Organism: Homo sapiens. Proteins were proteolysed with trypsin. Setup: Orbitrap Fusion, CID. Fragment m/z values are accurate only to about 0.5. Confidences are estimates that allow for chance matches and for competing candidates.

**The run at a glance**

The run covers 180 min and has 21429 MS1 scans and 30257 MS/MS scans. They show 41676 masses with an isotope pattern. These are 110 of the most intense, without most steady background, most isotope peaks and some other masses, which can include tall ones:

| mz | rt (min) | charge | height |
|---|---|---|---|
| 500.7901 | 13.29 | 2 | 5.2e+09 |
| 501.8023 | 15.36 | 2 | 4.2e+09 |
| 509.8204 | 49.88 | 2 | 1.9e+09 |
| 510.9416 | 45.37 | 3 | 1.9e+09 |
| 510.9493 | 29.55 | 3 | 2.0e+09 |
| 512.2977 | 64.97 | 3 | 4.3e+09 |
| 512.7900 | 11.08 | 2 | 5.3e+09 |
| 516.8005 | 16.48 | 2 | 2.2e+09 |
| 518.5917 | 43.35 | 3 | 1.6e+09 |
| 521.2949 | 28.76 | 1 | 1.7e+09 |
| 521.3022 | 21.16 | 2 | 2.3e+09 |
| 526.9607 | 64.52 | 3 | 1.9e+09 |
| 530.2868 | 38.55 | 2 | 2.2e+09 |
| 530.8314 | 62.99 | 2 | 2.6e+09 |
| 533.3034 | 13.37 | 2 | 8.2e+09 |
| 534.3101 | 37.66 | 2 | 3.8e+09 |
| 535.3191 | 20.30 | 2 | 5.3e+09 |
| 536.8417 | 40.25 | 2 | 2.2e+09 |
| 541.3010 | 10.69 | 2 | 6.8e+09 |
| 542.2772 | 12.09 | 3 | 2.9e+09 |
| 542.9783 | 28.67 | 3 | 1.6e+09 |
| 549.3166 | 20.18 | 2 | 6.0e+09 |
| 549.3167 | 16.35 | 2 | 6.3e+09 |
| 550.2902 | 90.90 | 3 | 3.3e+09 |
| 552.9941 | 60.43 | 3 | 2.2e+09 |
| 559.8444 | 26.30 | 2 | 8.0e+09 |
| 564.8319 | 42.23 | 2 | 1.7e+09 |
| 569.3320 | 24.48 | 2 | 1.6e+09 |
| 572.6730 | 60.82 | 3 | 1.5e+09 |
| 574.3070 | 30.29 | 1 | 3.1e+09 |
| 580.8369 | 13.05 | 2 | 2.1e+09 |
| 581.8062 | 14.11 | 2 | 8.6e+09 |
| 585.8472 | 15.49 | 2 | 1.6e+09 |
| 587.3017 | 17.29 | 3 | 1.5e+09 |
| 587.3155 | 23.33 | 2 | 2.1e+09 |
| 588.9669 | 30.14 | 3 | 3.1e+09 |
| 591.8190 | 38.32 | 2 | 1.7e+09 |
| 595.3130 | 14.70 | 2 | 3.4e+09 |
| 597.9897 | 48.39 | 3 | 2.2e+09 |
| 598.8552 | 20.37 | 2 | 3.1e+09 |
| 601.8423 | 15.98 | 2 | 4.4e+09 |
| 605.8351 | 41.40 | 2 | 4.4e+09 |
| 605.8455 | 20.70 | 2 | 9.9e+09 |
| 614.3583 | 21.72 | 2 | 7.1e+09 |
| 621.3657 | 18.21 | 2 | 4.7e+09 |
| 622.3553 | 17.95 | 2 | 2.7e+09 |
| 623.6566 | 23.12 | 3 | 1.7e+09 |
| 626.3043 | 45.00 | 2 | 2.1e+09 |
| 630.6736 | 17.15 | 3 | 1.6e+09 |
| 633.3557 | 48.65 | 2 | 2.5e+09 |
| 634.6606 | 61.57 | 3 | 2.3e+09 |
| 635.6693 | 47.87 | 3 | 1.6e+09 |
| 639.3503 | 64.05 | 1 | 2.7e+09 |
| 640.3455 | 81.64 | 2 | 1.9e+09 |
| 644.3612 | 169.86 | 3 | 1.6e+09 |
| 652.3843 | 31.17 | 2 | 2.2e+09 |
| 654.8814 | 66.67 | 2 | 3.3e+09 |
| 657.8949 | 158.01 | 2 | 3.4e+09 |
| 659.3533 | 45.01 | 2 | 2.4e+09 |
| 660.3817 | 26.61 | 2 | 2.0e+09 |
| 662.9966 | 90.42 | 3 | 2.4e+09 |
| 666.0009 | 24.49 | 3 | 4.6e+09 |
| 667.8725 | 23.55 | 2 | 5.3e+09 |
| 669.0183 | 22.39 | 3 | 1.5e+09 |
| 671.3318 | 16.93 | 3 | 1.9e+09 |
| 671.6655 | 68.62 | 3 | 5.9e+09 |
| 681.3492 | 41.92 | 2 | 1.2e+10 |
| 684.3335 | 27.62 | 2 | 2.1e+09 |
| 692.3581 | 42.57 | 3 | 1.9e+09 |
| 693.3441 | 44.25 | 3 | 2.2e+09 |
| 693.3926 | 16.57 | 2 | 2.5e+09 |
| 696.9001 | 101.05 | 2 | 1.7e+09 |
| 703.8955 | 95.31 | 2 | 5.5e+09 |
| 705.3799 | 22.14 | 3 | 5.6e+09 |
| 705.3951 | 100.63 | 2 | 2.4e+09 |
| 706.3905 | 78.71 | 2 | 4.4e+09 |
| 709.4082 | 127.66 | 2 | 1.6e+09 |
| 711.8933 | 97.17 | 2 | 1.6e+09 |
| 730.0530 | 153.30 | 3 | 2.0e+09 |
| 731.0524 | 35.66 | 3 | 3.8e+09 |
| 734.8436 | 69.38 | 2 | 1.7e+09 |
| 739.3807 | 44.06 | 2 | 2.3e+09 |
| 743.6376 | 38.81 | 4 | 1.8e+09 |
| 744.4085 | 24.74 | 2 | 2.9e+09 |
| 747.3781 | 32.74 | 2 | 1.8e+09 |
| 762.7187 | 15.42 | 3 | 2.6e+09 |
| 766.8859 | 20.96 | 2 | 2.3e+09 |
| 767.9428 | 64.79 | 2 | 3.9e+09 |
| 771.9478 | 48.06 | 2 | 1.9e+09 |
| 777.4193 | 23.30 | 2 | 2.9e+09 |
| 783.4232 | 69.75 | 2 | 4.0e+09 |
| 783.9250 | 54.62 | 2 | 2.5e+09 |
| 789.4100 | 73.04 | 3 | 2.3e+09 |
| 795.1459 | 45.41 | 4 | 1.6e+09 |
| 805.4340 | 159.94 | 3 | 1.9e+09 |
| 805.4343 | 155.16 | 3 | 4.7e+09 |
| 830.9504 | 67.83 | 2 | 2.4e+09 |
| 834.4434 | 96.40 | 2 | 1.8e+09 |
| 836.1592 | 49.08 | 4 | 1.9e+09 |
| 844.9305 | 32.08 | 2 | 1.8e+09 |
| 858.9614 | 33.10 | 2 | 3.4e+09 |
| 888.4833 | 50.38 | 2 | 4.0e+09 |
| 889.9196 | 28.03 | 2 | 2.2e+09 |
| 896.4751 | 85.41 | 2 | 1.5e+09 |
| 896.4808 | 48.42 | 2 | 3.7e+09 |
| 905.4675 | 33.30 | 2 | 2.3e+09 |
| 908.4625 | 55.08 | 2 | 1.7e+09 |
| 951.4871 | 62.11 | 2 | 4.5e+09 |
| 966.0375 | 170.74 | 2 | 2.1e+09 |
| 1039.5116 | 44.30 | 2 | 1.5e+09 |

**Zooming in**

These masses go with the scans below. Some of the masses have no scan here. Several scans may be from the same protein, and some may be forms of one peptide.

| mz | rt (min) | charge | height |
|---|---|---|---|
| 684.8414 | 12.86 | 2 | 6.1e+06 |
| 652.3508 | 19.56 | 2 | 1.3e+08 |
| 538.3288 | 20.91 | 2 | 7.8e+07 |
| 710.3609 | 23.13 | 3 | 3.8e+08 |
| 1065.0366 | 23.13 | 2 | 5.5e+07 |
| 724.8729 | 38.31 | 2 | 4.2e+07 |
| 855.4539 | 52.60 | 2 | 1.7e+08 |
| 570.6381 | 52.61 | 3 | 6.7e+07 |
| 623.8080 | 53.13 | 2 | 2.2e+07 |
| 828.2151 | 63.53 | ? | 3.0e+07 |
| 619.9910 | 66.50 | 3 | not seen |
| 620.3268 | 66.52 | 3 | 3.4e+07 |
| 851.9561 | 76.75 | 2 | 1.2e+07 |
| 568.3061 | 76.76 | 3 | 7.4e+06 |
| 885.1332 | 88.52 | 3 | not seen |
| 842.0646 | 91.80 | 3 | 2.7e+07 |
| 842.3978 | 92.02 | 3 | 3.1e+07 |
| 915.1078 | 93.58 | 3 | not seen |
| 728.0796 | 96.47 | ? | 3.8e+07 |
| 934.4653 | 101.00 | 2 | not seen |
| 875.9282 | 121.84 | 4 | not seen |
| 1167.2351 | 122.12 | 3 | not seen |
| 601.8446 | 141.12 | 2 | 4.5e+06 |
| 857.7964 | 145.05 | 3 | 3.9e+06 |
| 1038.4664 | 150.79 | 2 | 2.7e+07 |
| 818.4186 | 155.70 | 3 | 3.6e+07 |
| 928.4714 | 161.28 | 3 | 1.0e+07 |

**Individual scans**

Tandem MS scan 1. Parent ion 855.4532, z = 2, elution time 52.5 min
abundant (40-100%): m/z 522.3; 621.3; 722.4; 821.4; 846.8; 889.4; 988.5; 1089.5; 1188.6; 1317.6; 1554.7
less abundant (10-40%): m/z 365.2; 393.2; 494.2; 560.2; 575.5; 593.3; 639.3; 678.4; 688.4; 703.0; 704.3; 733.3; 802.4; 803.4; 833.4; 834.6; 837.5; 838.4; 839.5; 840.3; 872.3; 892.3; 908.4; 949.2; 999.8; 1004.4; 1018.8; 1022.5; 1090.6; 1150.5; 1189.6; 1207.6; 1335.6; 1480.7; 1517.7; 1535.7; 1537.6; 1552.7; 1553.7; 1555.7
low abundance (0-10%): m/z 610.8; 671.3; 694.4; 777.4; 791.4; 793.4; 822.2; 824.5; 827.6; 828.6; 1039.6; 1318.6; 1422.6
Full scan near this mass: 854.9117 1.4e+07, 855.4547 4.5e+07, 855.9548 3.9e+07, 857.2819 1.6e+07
Ion assignments: 560.2 y5, 688.4 y6, 802.4 y7, 889.4 y8, 988.5 y9, 1089.5 y10, 1188.6 y11, 1317.6 y12, 393.2 b1, 522.3 b2, 621.3 b3, 722.4 b4, 821.4 b5, 908.4 b6, 1022.5 b7, 1150.5 b8, 1207.6 b9, 1335.6 b10, 1422.6 b11, 1535.7 b12, 671.3 y6-NH3, 704.3 b4-H2O, 803.4 b5-H2O, 1004.4 b7-H2O, 1517.7 b12-H2O, 365.2 a1, 494.2 a2, 593.3 a3, 694.4 a4, 793.4 a5, 846.8 prec-H2O^2+, 822.2 b5 iso1, 1090.6 y10 iso1
Match: [TMT6plex]-YEVTVSNQGQSLR
Confidence: high
From: Integrin alpha-7 (ITGA7, Q13683)

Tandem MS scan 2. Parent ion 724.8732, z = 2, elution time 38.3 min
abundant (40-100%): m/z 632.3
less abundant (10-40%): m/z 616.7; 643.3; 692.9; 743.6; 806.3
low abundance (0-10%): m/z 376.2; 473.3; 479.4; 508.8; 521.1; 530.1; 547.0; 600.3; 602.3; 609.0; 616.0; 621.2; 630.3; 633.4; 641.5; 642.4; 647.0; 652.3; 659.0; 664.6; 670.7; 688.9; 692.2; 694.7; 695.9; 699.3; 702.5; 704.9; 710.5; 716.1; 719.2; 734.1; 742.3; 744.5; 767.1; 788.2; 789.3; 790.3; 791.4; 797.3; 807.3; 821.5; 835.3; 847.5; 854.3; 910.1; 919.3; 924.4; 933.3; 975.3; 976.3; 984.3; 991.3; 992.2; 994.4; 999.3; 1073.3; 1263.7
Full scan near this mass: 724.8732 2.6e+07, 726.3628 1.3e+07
Ion assignments: 376.2 y1, 790.3 y6, 847.5 y7, 976.3 y8, 473.3 b2, 602.3 b3, 1073.3 b9, 699.3 b5-NH3
Match: [TMT6plex]-DQEGGGDGQK[TMT6plex]
Confidence: low
From: Histone-lysine N-methyltransferase SETD1A (SETD1A, O15047), if the peptide is right

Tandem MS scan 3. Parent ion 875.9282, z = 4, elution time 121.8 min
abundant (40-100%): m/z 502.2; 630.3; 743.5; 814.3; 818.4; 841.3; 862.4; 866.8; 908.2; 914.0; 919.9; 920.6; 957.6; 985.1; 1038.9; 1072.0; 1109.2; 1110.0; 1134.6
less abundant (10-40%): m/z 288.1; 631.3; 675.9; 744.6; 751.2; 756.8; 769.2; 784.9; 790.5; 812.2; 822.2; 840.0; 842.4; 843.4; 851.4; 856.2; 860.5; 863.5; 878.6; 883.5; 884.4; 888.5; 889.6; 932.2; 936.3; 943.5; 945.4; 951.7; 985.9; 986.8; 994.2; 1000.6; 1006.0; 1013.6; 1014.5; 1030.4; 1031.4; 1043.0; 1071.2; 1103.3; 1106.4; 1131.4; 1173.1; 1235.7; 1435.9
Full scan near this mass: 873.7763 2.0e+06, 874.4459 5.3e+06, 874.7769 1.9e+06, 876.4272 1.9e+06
Ion assignments: 288.1 y2, 502.2 y4, 630.3 y5, 743.5 y6, 814.3 y7, 943.5 y8, 1030.4 y9, 1131.4 y10, 985.1 b16^2+, 1106.4 b19^2+, 1134.6 b20^2+, 1235.7 b22^2+, 1435.9 b26^2+, 1013.6 b17^2+ or b8-H2O, 631.3 y5 iso1
Match: [TMT6plex]-AVLASMDNENMHTPDIGGQGTTSEAIQDVIR isolated at M+1
Confidence: fairly high
From: Isocitrate dehydrogenase [NAD] subunit gamma, mitochondrial (IDH3G, P51553)

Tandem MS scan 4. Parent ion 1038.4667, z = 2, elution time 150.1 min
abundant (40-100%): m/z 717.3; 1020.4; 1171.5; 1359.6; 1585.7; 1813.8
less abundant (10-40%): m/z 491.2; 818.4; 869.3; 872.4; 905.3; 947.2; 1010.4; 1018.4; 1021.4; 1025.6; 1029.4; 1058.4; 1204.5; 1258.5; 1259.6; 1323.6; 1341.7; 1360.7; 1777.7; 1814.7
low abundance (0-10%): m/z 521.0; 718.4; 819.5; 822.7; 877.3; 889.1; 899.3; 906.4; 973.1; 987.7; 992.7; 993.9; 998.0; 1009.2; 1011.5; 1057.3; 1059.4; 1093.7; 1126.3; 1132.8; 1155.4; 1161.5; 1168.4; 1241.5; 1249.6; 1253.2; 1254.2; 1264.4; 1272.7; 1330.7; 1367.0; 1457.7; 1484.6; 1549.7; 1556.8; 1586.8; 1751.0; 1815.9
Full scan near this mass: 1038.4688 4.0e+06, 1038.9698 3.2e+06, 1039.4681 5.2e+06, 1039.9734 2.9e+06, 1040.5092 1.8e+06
Ion assignments: 491.2 y4, 717.3 y6, 818.4 y7, 905.3 y8, 1018.4 y9, 1204.5 y10, 872.4 b5, 1058.4 b6, 1171.5 b7, 1258.5 b8, 1359.6 b9, 1585.7 b11, 1813.8 b13, 1241.5 b8-NH3, 1341.7 b9-H2O, 1029.4 prec-H2O^2+, 718.4 y6 iso1, 819.5 y7 iso1, 906.4 y8 iso1, 1059.4 b6 iso1, 1259.6 b8 iso1, 1360.7 b9 iso1, 1586.8 b11 iso1, 1814.7 b13 iso1
Match: [TMT6plex]-NDYSYWLSTPEPMPM[Oxidation]
Confidence: medium
Competing matches: [TMT6plex]-NDYSYWLSTPEPMP[Oxidation]M - very low
From: Collagen alpha-1(IV) chain (COL4A1, P02462) (or a close relative)

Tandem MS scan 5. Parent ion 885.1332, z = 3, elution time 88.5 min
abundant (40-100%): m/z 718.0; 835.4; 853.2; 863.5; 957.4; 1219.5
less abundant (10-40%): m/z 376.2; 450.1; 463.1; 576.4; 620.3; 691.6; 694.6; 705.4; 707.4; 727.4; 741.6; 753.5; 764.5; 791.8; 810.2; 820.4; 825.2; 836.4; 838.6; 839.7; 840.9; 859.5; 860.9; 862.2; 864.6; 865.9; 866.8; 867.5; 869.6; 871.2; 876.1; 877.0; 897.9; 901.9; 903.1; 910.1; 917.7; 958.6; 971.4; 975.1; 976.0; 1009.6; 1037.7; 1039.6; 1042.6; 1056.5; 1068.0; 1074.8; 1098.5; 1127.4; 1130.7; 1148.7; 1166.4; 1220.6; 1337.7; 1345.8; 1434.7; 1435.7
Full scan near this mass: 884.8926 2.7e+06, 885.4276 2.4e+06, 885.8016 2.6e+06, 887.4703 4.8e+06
Ion assignments: 376.2 y1, 576.4 y3, 705.4 y4, 820.4 y5, 957.4 y6, 1056.5 y7, 1127.4 y8, 1337.7 y10, 1434.7 y11, 718.0 y11^2+, 753.5 y12^2+, 910.1 y15^2+, 620.3 b3, 707.4 b4, 835.4 b5, 1148.7 b8, 1219.5 b9, 917.7 b15^2+, 975.1 b16^2+, 1039.6 b17^2+ or y7-NH3, 836.4 b5 iso1, 958.6 y6 iso1, 1220.6 b9 iso1, 1435.7 y11 iso1
Match: [TMT6plex]-YNLSQPSEAPPLAVHDEAEK[TMT6plex]
Confidence: high
From: MHC class II regulatory factor RFX1 (RFX1, P22670)

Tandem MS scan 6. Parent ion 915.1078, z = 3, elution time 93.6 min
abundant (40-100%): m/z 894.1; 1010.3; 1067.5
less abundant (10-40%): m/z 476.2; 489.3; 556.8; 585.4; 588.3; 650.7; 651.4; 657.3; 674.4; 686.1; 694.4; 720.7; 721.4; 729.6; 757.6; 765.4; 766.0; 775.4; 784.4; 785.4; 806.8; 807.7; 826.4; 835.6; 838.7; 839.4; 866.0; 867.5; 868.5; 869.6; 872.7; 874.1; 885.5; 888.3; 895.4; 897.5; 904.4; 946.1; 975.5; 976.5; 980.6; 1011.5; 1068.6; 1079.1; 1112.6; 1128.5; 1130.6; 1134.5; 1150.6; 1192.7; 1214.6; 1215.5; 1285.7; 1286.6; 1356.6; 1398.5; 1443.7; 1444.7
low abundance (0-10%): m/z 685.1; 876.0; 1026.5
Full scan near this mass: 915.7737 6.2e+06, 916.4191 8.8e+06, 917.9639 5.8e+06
Ion assignments: 489.3 y4, 588.3 y5, 784.4 y7, 1010.3 y9, 1067.5 y10, 1214.6 y11, 1356.6 y13, 1443.7 y14, 1134.5 y22^2+, 476.2 b2, 775.4 b5, 904.4 b6, 975.5 b7, 1112.6 b8, 556.8 b8^2+, 585.4 b9^2+, 729.6 b12^2+, 765.4 b13^2+, 838.7 b14^2+, 867.5 b15^2+, 980.6 b17^2+, 895.4 y8-H2O, 976.5 b7 iso1, 1068.6 y10 iso1, 1215.5 y11 iso1
Match: [TMT6plex]-MDGLEEAHGMSAAM[Oxidation]GPEPVVQSVR
Confidence: high
From: Inter-alpha-trypsin inhibitor heavy chain H5 (ITIH5, Q86UX2)

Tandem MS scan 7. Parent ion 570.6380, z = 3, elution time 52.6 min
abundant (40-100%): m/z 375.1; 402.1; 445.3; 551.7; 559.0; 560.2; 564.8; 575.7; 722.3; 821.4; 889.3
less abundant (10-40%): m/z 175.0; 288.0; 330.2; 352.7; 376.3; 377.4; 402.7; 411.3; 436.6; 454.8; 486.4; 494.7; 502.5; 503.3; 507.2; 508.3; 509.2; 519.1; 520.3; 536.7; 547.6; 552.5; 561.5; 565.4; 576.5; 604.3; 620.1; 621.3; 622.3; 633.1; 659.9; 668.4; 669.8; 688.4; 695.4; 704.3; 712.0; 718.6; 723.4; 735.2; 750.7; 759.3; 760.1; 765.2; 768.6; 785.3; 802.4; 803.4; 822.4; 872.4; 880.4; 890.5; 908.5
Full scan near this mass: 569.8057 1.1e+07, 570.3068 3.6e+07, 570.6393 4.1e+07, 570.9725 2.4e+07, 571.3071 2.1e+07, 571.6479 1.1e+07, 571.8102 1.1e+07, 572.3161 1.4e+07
The same neutral mass as scan 1, at another charge and at about the same time. Recurring here: that scan's b3, b4, b5, b6, y5, y6, y7 and y8.
Ion assignments: 175.0 y1, 288.0 y2, 375.1 y3, 503.3 y4, 560.2 y5, 688.4 y6, 802.4 y7, 402.1 y7^2+, 889.3 y8, 445.3 y8^2+, 494.7 y9^2+, 621.3 b3, 722.3 b4, 821.4 b5, 908.5 b6, 454.8 b6^2+, 575.7 b8^2+, 604.3 b9^2+, 668.4 b10^2+, 712.0 b11^2+, 768.6 b12^2+, 785.3 y7-NH3, 872.4 y8-NH3, 704.3 b4-H2O, 759.3 b12-H2O^2+, 564.8 prec-H2O^3+, 622.3 b3 iso1, 723.4 b4 iso1, 822.4 b5 iso1
Match: [TMT6plex]-YEVTVSNQGQSLR
Confidence: high
From: Integrin alpha-7 (ITGA7, Q13683)

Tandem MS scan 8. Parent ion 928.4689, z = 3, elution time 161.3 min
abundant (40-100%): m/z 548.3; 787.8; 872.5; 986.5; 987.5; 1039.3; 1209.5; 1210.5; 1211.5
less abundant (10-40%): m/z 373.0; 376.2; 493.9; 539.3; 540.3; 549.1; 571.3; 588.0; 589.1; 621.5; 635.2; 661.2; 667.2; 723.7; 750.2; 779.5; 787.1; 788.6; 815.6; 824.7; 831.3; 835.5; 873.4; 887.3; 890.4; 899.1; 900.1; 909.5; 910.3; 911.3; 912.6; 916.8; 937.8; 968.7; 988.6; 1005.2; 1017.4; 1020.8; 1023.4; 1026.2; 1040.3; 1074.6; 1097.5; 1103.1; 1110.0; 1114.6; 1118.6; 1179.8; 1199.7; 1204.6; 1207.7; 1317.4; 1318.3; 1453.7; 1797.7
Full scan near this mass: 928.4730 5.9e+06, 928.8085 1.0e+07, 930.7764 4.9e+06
Ion assignments: 376.2 y1, 548.3 y3, 661.2 y4, 986.5 y7, 493.9 y7^2+, 1114.6 y8, 787.8 y12^2+, 1039.3 b7, 1209.5 b9, 1453.7 b11, 835.5 b13^2+, 1797.7 b14, 1005.2 b16^2+, 1118.6 b18^2+, 1097.5 y8-NH3, 635.2 b3-H2O, 750.2 b4-H2O, 890.4 b14-H2O^2+, 987.5 y7 iso1, 1040.3 b7 iso1
Match: [TMT6plex]-EMYDDGVGLPFQ[Deamidated]SQPDLIGDK[TMT6plex]
Confidence: medium
From: Protein O-GlcNAcase (OGA, O60502), if the peptide is right

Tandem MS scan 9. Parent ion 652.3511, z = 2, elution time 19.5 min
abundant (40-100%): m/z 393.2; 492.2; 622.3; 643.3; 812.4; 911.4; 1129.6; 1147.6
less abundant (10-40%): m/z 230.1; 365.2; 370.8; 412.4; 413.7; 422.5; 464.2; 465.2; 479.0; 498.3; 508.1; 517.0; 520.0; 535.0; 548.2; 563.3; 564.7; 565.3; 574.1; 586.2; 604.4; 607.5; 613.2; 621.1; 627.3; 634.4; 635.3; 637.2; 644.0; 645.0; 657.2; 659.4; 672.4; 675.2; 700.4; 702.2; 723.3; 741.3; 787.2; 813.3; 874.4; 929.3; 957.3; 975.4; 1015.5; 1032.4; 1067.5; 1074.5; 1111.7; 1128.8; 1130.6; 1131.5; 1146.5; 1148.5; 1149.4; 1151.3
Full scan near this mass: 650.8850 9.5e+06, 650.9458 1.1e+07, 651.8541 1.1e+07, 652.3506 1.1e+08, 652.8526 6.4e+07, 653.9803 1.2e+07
Ion assignments: 604.4 y6, 741.3 y7, 812.4 y8, 911.4 y9, 393.2 b1, 492.2 b2, 563.3 b3, 700.4 b4, 1129.6 b9, 586.2 y6-H2O, 723.3 y7-H2O, 365.2 a1, 464.2 a2, 672.4 a4, 643.3 prec-H2O^2+, 813.3 y8 iso1, 1130.6 b9 iso1
Match: [TMT6plex]-YVAHSGIGDR
Confidence: high
From: Inter-alpha-trypsin inhibitor heavy chain H5 (ITIH5, Q86UX2)

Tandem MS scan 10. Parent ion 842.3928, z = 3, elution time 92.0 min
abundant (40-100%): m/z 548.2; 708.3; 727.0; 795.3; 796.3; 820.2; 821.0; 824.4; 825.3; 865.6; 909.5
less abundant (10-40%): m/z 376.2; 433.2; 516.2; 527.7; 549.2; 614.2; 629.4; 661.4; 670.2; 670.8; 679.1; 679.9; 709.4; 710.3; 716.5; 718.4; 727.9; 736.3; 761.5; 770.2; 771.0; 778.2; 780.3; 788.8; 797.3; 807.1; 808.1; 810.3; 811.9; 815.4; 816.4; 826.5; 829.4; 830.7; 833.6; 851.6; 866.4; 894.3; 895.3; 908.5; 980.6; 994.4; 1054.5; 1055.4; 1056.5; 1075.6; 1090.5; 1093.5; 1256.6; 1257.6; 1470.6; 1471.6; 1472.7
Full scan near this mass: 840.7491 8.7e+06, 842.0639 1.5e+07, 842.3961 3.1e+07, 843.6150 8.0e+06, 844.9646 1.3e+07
Ion assignments: 376.2 y1, 433.2 y2, 548.2 y3, 708.3 y4, 795.3 y5, 894.3 y6, 1054.5 y7, 527.7 y7^2+, 716.5 y10^2+, 1257.6 b9, 629.4 b9^2+, 679.9 b10^2+, 1471.6 b11, 736.3 b11^2+, 816.4 b12^2+, 865.6 b13^2+, 909.5 b14^2+, 670.8 b10-H2O^2+, 1075.6 b17^2+ or y17-NH3^2+, 549.2 y3 iso1, 709.4 y4 iso1, 796.3 y5 iso1, 895.3 y6 iso1, 1055.4 y7 iso1, 1472.7 b11 iso1
Match: [TMT6plex]-ESTN[Deamidated]YPGDYTLC[Carbamidomethyl]VSC[Carbamidomethyl]DGK[TMT6plex]
Confidence: low
From: Tyrosine-protein kinase CSK (CSK, P41240), if the peptide is right

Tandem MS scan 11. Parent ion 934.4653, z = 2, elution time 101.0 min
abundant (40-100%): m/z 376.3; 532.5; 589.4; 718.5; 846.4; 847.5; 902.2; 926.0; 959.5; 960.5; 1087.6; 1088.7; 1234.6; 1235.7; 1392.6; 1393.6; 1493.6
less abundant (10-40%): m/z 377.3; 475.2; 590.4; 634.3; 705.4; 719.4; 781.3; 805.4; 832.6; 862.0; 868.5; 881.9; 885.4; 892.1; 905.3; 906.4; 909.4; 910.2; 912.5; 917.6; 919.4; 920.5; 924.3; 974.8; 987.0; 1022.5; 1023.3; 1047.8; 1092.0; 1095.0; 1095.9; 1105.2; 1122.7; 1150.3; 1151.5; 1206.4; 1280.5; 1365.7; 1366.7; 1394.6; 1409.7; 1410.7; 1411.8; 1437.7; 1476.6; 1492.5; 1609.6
Ion assignments: 376.3 y1, 589.4 y3, 718.5 y4, 846.4 y5, 959.5 y6, 1087.6 y7, 1234.6 y8, 1365.7 y9, 885.4 y13^2+, 634.3 b6, 781.3 b7, 909.4 b8, 1022.5 b9, 1393.6 b12, 1492.5 b13, 475.2 a5 or y2, 377.3 y1 iso1, 719.4 y4 iso1, 1394.6 b12 iso1
Match: VC[Carbamidomethyl]GDAMFQLQENVK[TMT6plex]
Confidence: high
From: Integrin alpha-7 (ITGA7, Q13683)

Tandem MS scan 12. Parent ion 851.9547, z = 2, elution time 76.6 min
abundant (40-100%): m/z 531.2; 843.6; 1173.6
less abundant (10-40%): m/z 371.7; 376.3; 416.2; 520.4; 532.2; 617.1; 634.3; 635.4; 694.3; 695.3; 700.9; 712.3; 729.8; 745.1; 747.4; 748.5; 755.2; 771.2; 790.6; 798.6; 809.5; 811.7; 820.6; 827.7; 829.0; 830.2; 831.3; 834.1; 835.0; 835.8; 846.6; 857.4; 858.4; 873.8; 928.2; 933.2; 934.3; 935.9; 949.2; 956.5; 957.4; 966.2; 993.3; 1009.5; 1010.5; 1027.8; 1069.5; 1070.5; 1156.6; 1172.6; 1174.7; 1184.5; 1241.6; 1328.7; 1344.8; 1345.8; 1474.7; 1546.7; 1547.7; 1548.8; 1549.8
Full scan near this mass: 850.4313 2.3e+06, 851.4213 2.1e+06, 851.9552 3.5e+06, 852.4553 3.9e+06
Ion assignments: 376.3 y1, 520.4 y3, 634.3 y4, 747.4 y5, 846.6 y6, 1009.5 y7, 1172.6 y8, 416.2 b2, 531.2 b3, 694.3 b4, 857.4 b5, 956.5 b6, 1069.5 b7, 532.2 b3 iso1, 858.4 b5 iso1
Match: [TMT6plex]-EGDYYVLNGSK[TMT6plex]
Confidence: high
From: Short/branched chain specific acyl-CoA dehydrogenase, mitochondrial (ACADSB, P45954)

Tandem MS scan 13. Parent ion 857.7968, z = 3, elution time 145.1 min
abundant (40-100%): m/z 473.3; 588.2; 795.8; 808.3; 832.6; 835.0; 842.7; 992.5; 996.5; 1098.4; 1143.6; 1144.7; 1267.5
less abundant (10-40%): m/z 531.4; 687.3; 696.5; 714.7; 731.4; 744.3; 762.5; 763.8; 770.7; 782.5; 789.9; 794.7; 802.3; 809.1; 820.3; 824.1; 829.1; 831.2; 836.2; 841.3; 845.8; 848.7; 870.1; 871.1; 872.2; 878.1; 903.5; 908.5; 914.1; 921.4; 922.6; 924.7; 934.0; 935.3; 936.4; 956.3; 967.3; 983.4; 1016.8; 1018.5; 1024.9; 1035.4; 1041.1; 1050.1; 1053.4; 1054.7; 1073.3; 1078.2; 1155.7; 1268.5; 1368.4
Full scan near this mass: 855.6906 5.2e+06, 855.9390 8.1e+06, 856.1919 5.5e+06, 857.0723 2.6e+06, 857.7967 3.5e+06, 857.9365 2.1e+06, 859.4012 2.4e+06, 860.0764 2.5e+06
Ion assignments: 473.3 y2, 588.2 y3, 687.3 y4, 903.5 y6, 921.4 y15^2+, 531.4 b3, 731.4 b5, 832.6 b6, 1143.6 b9, 835.0 b14^2+, 992.5 b17^2+, 1050.1 b18^2+, 1098.4 b19^2+, 983.4 b17-H2O^2+, 1144.7 b9 iso1
Match: [TMT6plex]-TSLSLTPDVPEADLSEVDPK[TMT6plex]
Confidence: fairly high
From: SWI/SNF-related matrix-associated actin-dependent regulator of chromatin subfamily A-like protein 1 (SMARCAL1, Q9NZC9)

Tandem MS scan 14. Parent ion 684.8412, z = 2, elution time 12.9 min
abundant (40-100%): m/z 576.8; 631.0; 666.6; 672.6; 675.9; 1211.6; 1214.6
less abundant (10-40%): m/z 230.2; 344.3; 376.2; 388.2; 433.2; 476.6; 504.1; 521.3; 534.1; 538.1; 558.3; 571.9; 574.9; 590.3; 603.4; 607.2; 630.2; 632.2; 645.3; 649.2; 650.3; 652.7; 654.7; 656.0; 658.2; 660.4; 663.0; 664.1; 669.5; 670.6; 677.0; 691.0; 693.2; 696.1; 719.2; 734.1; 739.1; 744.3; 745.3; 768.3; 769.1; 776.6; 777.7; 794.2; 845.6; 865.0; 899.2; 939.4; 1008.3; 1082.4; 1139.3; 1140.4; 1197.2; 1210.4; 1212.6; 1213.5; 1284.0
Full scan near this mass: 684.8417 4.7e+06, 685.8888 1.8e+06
Ion assignments: 376.2 y1, 433.2 y2, 650.3 y4, 794.2 y6, 865.0 y7, 1082.4 y9, 504.1 b3, 574.9 b4, 719.2 b6, 1008.3 y8-NH3, 675.9 prec-H2O^2+
Match: [TMT6plex]-GGC[Carbamidomethyl]AGSGC[Carbamidomethyl]GK[TMT6plex]
Confidence: high
From: Collagen alpha-1(IV) chain (COL4A1, P02462)

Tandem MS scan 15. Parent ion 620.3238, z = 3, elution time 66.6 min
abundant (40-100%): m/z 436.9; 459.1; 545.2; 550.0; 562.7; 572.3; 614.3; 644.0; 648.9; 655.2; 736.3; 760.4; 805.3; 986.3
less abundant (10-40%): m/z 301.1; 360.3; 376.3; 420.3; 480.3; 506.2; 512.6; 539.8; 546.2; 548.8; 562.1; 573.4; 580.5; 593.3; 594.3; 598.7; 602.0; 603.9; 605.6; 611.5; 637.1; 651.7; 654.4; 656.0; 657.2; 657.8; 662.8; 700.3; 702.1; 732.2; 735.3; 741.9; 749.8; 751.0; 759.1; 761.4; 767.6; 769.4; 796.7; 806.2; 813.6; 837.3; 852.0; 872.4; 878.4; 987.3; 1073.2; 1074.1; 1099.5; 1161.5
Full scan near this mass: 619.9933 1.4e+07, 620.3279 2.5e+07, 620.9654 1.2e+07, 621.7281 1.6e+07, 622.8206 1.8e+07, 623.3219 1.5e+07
Ion assignments: 459.1 y4, 572.3 y5, 735.3 y6, 872.4 y7, 436.9 y7^2+, 550.0 y9^2+, 657.8 y11^2+, 545.2 b3, 760.4 b5, 986.3 b7, 562.7 b8^2+, 644.0 b9^2+, 700.3 b10^2+, 749.8 b11^2+, 614.3 prec-H2O^3+, 761.4 b5 iso1, 987.3 b7 iso1
Match: [TMT6plex]-LSDNTPEHYLVQGR isolated at M+1
Confidence: medium
Competing matches: [TMT6plex]-LSDNTPEHYLVQ[Deamidated]GR - very low
From: Paladin (PALD1, Q9ULE6)

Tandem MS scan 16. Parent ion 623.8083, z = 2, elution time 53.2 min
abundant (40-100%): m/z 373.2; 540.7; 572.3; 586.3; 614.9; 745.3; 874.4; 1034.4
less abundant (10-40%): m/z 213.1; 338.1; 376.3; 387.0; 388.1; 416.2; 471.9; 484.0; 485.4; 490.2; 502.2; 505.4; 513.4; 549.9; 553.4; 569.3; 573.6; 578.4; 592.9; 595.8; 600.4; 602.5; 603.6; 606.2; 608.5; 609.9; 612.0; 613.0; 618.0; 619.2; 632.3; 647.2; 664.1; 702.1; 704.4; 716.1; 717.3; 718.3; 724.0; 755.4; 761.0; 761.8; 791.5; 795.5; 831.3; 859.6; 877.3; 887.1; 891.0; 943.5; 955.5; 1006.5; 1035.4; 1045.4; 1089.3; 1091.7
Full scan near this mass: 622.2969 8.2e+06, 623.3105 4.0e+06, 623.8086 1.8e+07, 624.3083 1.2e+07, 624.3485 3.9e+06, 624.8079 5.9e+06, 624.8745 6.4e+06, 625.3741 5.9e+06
Ion assignments: 213.1 y2, 373.2 y3, 502.2 y4, 485.4 b3, 632.3 b4, 745.3 b5, 874.4 b6, 1034.4 b7, 586.3 b8^2+, 614.9 prec-H2O^2+, 1035.4 b7 iso1
Match: [TMT6plex]-SAPFIEC[Carbamidomethyl]HG
Confidence: high
From: Collagen alpha-1(IV) chain (COL4A1, P02462) (or a close relative)

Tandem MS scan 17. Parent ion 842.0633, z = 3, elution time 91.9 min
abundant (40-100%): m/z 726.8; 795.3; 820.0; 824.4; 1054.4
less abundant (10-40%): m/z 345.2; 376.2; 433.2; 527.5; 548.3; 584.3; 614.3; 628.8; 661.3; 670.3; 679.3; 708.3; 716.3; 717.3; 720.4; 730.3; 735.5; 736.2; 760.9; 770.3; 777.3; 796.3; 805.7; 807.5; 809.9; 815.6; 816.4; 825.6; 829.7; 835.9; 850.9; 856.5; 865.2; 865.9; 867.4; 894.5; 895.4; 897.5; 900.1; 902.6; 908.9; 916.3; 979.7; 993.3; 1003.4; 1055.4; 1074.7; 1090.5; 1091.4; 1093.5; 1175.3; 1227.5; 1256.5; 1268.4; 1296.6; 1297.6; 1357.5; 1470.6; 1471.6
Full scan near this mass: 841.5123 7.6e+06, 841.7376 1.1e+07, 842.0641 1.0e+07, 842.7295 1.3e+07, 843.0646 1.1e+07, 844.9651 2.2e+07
Ion assignments: 376.2 y1, 433.2 y2, 548.3 y3, 708.3 y4, 795.3 y5, 894.5 y6, 1054.4 y7, 584.3 y8^2+, 716.3 y10^2+, 850.9 y13^2+, 661.3 b4, 824.4 b5, 1093.5 b8, 1256.5 b9, 628.8 b9^2+, 1357.5 b10, 679.3 b10^2+, 1470.6 b11, 815.6 b12^2+, 865.2 b13^2+, 908.9 b14^2+, 670.3 b10-H2O^2+, 726.8 b11-H2O^2+, 856.5 b13-H2O^2+, 900.1 b14-H2O^2+, 796.3 y5 iso1, 825.6 b5 iso1, 895.4 y6 iso1, 1055.4 y7 iso1, 1471.6 b11 iso1
Match: [TMT6plex]-ESTNYPGDYTLC[Carbamidomethyl]VSC[Carbamidomethyl]DGK[TMT6plex]
Confidence: high
From: Tyrosine-protein kinase CSK (CSK, P41240)

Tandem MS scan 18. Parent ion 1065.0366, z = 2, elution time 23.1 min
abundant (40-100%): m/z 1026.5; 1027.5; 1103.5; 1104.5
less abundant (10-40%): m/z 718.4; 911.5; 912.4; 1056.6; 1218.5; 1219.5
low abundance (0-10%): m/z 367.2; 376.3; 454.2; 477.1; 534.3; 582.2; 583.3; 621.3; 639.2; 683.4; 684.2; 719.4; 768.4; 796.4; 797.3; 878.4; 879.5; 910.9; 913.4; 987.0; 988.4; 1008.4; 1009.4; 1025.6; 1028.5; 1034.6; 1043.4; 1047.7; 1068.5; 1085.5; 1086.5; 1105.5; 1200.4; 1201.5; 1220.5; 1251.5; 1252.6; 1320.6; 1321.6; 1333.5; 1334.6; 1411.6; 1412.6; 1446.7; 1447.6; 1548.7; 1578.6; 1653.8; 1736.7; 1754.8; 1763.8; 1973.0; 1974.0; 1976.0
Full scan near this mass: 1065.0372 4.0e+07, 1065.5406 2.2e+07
Ion assignments: 376.3 y1, 534.3 y3, 621.3 y4, 718.4 y5, 878.4 y6, 1103.5 y8, 1218.5 y9, 1333.5 y10, 1446.7 y11, 367.2 b1, 454.2 b2, 582.2 b3, 683.4 b4, 796.4 b5, 911.5 b6, 1026.5 b7, 1251.5 b9, 1411.6 b10, 988.4 y7-H2O, 1085.5 y8-H2O, 1086.5 y8-NH3, 1201.5 y9-NH3, 1008.4 b7-H2O, 1578.6 b12-NH3, 1736.7 b14-NH3, 768.4 a5, 684.2 b4 iso1
Match: [TMT6plex]-HSQTIDDPQC[Carbamidomethyl]PSGTK[TMT6plex]
Confidence: high
From: Collagen alpha-1(IV) chain (COL4A1, P02462)

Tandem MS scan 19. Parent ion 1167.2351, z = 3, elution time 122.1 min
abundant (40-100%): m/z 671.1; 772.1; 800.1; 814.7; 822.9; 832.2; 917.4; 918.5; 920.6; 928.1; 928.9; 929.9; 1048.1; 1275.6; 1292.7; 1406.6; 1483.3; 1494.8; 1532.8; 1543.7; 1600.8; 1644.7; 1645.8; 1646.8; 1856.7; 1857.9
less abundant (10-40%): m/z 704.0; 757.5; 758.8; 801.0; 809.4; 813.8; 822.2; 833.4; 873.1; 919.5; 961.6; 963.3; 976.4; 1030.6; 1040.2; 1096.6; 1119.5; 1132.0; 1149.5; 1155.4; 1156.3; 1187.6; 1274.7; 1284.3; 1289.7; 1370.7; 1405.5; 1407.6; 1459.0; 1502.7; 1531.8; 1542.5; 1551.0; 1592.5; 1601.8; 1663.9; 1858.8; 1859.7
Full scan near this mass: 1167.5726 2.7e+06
Ion assignments: 1030.6 y9, 1289.7 y12, 1531.8 y15, 1644.7 y16, 822.9 y16^2+, 1856.7 y18, 1048.1 y20^2+, 1459.0 y27^2+, 1551.0 y29^2+, 917.4 b7, 1274.7 b10, 1405.5 b11, 1542.5 b12, 928.9 y18^2+ or b15^2+, 1645.8 y16 iso1, 1857.9 y18 iso1
Match: [TMT6plex]-AVLASMDNENMHTPDIGGQGTTSEAIQDVIR
Confidence: fairly high
From: Isocitrate dehydrogenase [NAD] subunit gamma, mitochondrial (IDH3G, P51553)

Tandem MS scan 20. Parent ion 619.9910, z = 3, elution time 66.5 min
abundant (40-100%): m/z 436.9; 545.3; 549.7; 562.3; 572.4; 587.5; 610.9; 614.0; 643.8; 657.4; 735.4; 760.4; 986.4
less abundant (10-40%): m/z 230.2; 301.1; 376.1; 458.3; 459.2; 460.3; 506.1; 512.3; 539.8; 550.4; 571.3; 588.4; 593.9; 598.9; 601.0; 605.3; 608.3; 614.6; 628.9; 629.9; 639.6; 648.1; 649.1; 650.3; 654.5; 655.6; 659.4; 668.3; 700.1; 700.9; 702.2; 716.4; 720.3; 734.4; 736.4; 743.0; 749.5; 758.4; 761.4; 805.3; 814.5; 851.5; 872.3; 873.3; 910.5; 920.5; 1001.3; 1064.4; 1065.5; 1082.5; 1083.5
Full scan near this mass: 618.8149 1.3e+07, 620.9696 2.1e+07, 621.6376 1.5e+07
Ion assignments: 459.2 y4, 230.2 y4^2+, 572.4 y5, 735.4 y6, 872.3 y7, 436.9 y7^2+, 1001.3 y8, 549.7 y9^2+, 657.4 y11^2+, 758.4 y13^2+, 506.1 y13^3+, 545.3 b3, 659.4 b4, 760.4 b5, 986.4 b7, 562.3 b8^2+, 643.8 b9^2+, 700.1 b10^2+, 614.0 prec-H2O^3+, 736.4 y6 iso1, 761.4 b5 iso1, 873.3 y7 iso1
Match: [TMT6plex]-LSDNTPEHYLVQGR
Confidence: high
From: Paladin (PALD1, Q9ULE6)

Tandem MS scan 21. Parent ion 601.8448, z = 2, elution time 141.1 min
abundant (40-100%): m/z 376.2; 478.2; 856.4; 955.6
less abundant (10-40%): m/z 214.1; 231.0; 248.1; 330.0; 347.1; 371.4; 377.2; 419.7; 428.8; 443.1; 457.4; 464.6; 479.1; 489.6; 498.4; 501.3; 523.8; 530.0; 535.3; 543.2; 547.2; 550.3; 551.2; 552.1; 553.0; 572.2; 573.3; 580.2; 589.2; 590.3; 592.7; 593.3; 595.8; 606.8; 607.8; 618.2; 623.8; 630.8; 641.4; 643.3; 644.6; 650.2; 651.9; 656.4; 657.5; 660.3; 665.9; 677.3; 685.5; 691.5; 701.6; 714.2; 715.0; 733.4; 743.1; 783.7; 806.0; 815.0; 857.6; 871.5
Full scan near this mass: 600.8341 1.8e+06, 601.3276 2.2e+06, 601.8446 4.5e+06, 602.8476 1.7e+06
Ion assignments: no ion series assigned
Match: no peptide assigned

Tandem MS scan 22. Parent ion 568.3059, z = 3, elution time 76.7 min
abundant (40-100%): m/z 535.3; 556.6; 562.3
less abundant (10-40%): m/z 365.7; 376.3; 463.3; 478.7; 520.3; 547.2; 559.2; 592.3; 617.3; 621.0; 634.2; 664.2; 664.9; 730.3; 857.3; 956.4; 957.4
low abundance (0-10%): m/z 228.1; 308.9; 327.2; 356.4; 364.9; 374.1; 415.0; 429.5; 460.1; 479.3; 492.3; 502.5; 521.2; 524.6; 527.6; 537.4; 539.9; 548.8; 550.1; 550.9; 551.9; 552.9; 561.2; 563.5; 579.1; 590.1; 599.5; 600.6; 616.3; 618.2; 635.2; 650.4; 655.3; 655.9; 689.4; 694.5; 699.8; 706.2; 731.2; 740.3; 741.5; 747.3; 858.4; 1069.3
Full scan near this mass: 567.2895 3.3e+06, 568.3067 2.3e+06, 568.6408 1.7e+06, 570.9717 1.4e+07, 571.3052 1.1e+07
Same neutral mass as scan 12, in a different charge state and at about the same time. Recurring here: that scan's b5, b6, y1, y3 and y4.
Ion assignments: 376.3 y1, 463.3 y2, 520.3 y3, 634.2 y4, 857.3 b5, 956.4 b6, 478.7 b6^2+, 535.3 b7^2+, 592.3 b8^2+, 621.0 b9^2+, 616.3 y4-H2O, 617.3 y4-NH3, 655.3 b10-H2O^2+, 365.7 y5-NH3^2+ or y5-H2O^2+, 562.3 prec-H2O^3+, 521.2 y3 iso1, 618.2 y4-NH3 iso1, 635.2 y4 iso1, 858.4 b5 iso1, 957.4 b6 iso1
Match: [TMT6plex]-EGDYYVLNGSK[TMT6plex]
Confidence: high
From: Short/branched chain specific acyl-CoA dehydrogenase, mitochondrial (ACADSB, P45954)

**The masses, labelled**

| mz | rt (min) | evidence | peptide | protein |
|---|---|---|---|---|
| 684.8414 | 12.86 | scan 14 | [TMT6plex]-GGC[Carbamidomethyl]AGSGC[Carbamidomethyl]GK[TMT6plex] | COL4A1 |
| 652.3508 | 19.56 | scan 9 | [TMT6plex]-YVAHSGIGDR | ITIH5 |
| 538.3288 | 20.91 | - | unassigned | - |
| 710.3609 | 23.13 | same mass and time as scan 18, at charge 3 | [TMT6plex]-HSQTIDDPQC[Carbamidomethyl]PSGTK[TMT6plex] | COL4A1 |
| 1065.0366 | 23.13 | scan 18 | [TMT6plex]-HSQTIDDPQC[Carbamidomethyl]PSGTK[TMT6plex] | COL4A1 |
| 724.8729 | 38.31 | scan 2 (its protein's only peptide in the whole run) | [TMT6plex]-DQEGGGDGQK[TMT6plex] (only a guess) | SETD1A, if the peptide is right (rests on one peptide) |
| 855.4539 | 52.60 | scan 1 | [TMT6plex]-YEVTVSNQGQSLR | ITGA7 |
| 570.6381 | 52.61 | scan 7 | [TMT6plex]-YEVTVSNQGQSLR | ITGA7 |
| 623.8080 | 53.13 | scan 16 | [TMT6plex]-SAPFIEC[Carbamidomethyl]HG | COL4A1 (or a close relative) |
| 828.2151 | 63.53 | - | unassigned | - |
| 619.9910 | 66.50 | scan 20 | [TMT6plex]-LSDNTPEHYLVQGR | PALD1 |
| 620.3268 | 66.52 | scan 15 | [TMT6plex]-LSDNTPEHYLVQGR isolated at M+1 (modification uncertain) | PALD1 |
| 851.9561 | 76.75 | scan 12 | [TMT6plex]-EGDYYVLNGSK[TMT6plex] | ACADSB |
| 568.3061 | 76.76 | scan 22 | [TMT6plex]-EGDYYVLNGSK[TMT6plex] | ACADSB |
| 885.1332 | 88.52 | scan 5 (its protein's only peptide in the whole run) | [TMT6plex]-YNLSQPSEAPPLAVHDEAEK[TMT6plex] | RFX1 (rests on one peptide) |
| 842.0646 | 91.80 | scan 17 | [TMT6plex]-ESTNYPGDYTLC[Carbamidomethyl]VSC[Carbamidomethyl]DGK[TMT6plex] | CSK |
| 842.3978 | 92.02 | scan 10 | [TMT6plex]-ESTN[Deamidated]YPGDYTLC[Carbamidomethyl]VSC[Carbamidomethyl]DGK[TMT6plex] (only a guess) | CSK, if the peptide is right |
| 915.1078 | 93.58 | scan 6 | [TMT6plex]-MDGLEEAHGMSAAM[Oxidation]GPEPVVQSVR | ITIH5 |
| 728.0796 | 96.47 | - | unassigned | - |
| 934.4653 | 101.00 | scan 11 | VC[Carbamidomethyl]GDAMFQLQENVK[TMT6plex] | ITGA7 |
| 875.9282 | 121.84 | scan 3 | [TMT6plex]-AVLASMDNENMHTPDIGGQGTTSEAIQDVIR isolated at M+1 | IDH3G |
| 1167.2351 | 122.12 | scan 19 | [TMT6plex]-AVLASMDNENMHTPDIGGQGTTSEAIQDVIR | IDH3G |
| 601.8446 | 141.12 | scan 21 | unassigned | - |
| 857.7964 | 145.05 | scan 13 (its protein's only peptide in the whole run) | [TMT6plex]-TSLSLTPDVPEADLSEVDPK[TMT6plex] | SMARCAL1 (rests on one peptide) |
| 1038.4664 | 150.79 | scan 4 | [TMT6plex]-NDYSYWLSTPEPMPM[Oxidation] (site uncertain) | COL4A1 (or a close relative) |
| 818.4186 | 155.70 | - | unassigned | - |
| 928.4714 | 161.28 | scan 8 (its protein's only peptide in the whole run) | [TMT6plex]-EMYDDGVGLPFQ[Deamidated]SQPDLIGDK[TMT6plex] (uncertain) | OGA, if the peptide is right (rests on one peptide) |

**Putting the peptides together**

- Scans 1, 7 and 11: 2 peptides of Integrin alpha-7 (ITGA7, Q13683). These scans cover residues 614-627 and 886-898 of its 1181 residues.
- Scans 4, 14, 16 and 18: 4 peptides of Collagen alpha-1(IV) chain (COL4A1, P02462). These scans cover residues 29-38, 1451-1465, 1517-1531 and 1610-1618 of its 1669 residues. 2 of the peptides could also come from a close relative.
- Scans 6 and 9: 2 peptides of Inter-alpha-trypsin inhibitor heavy chain H5 (ITIH5, Q86UX2). These scans cover residues 387-396 and 630-653 of its 942 residues.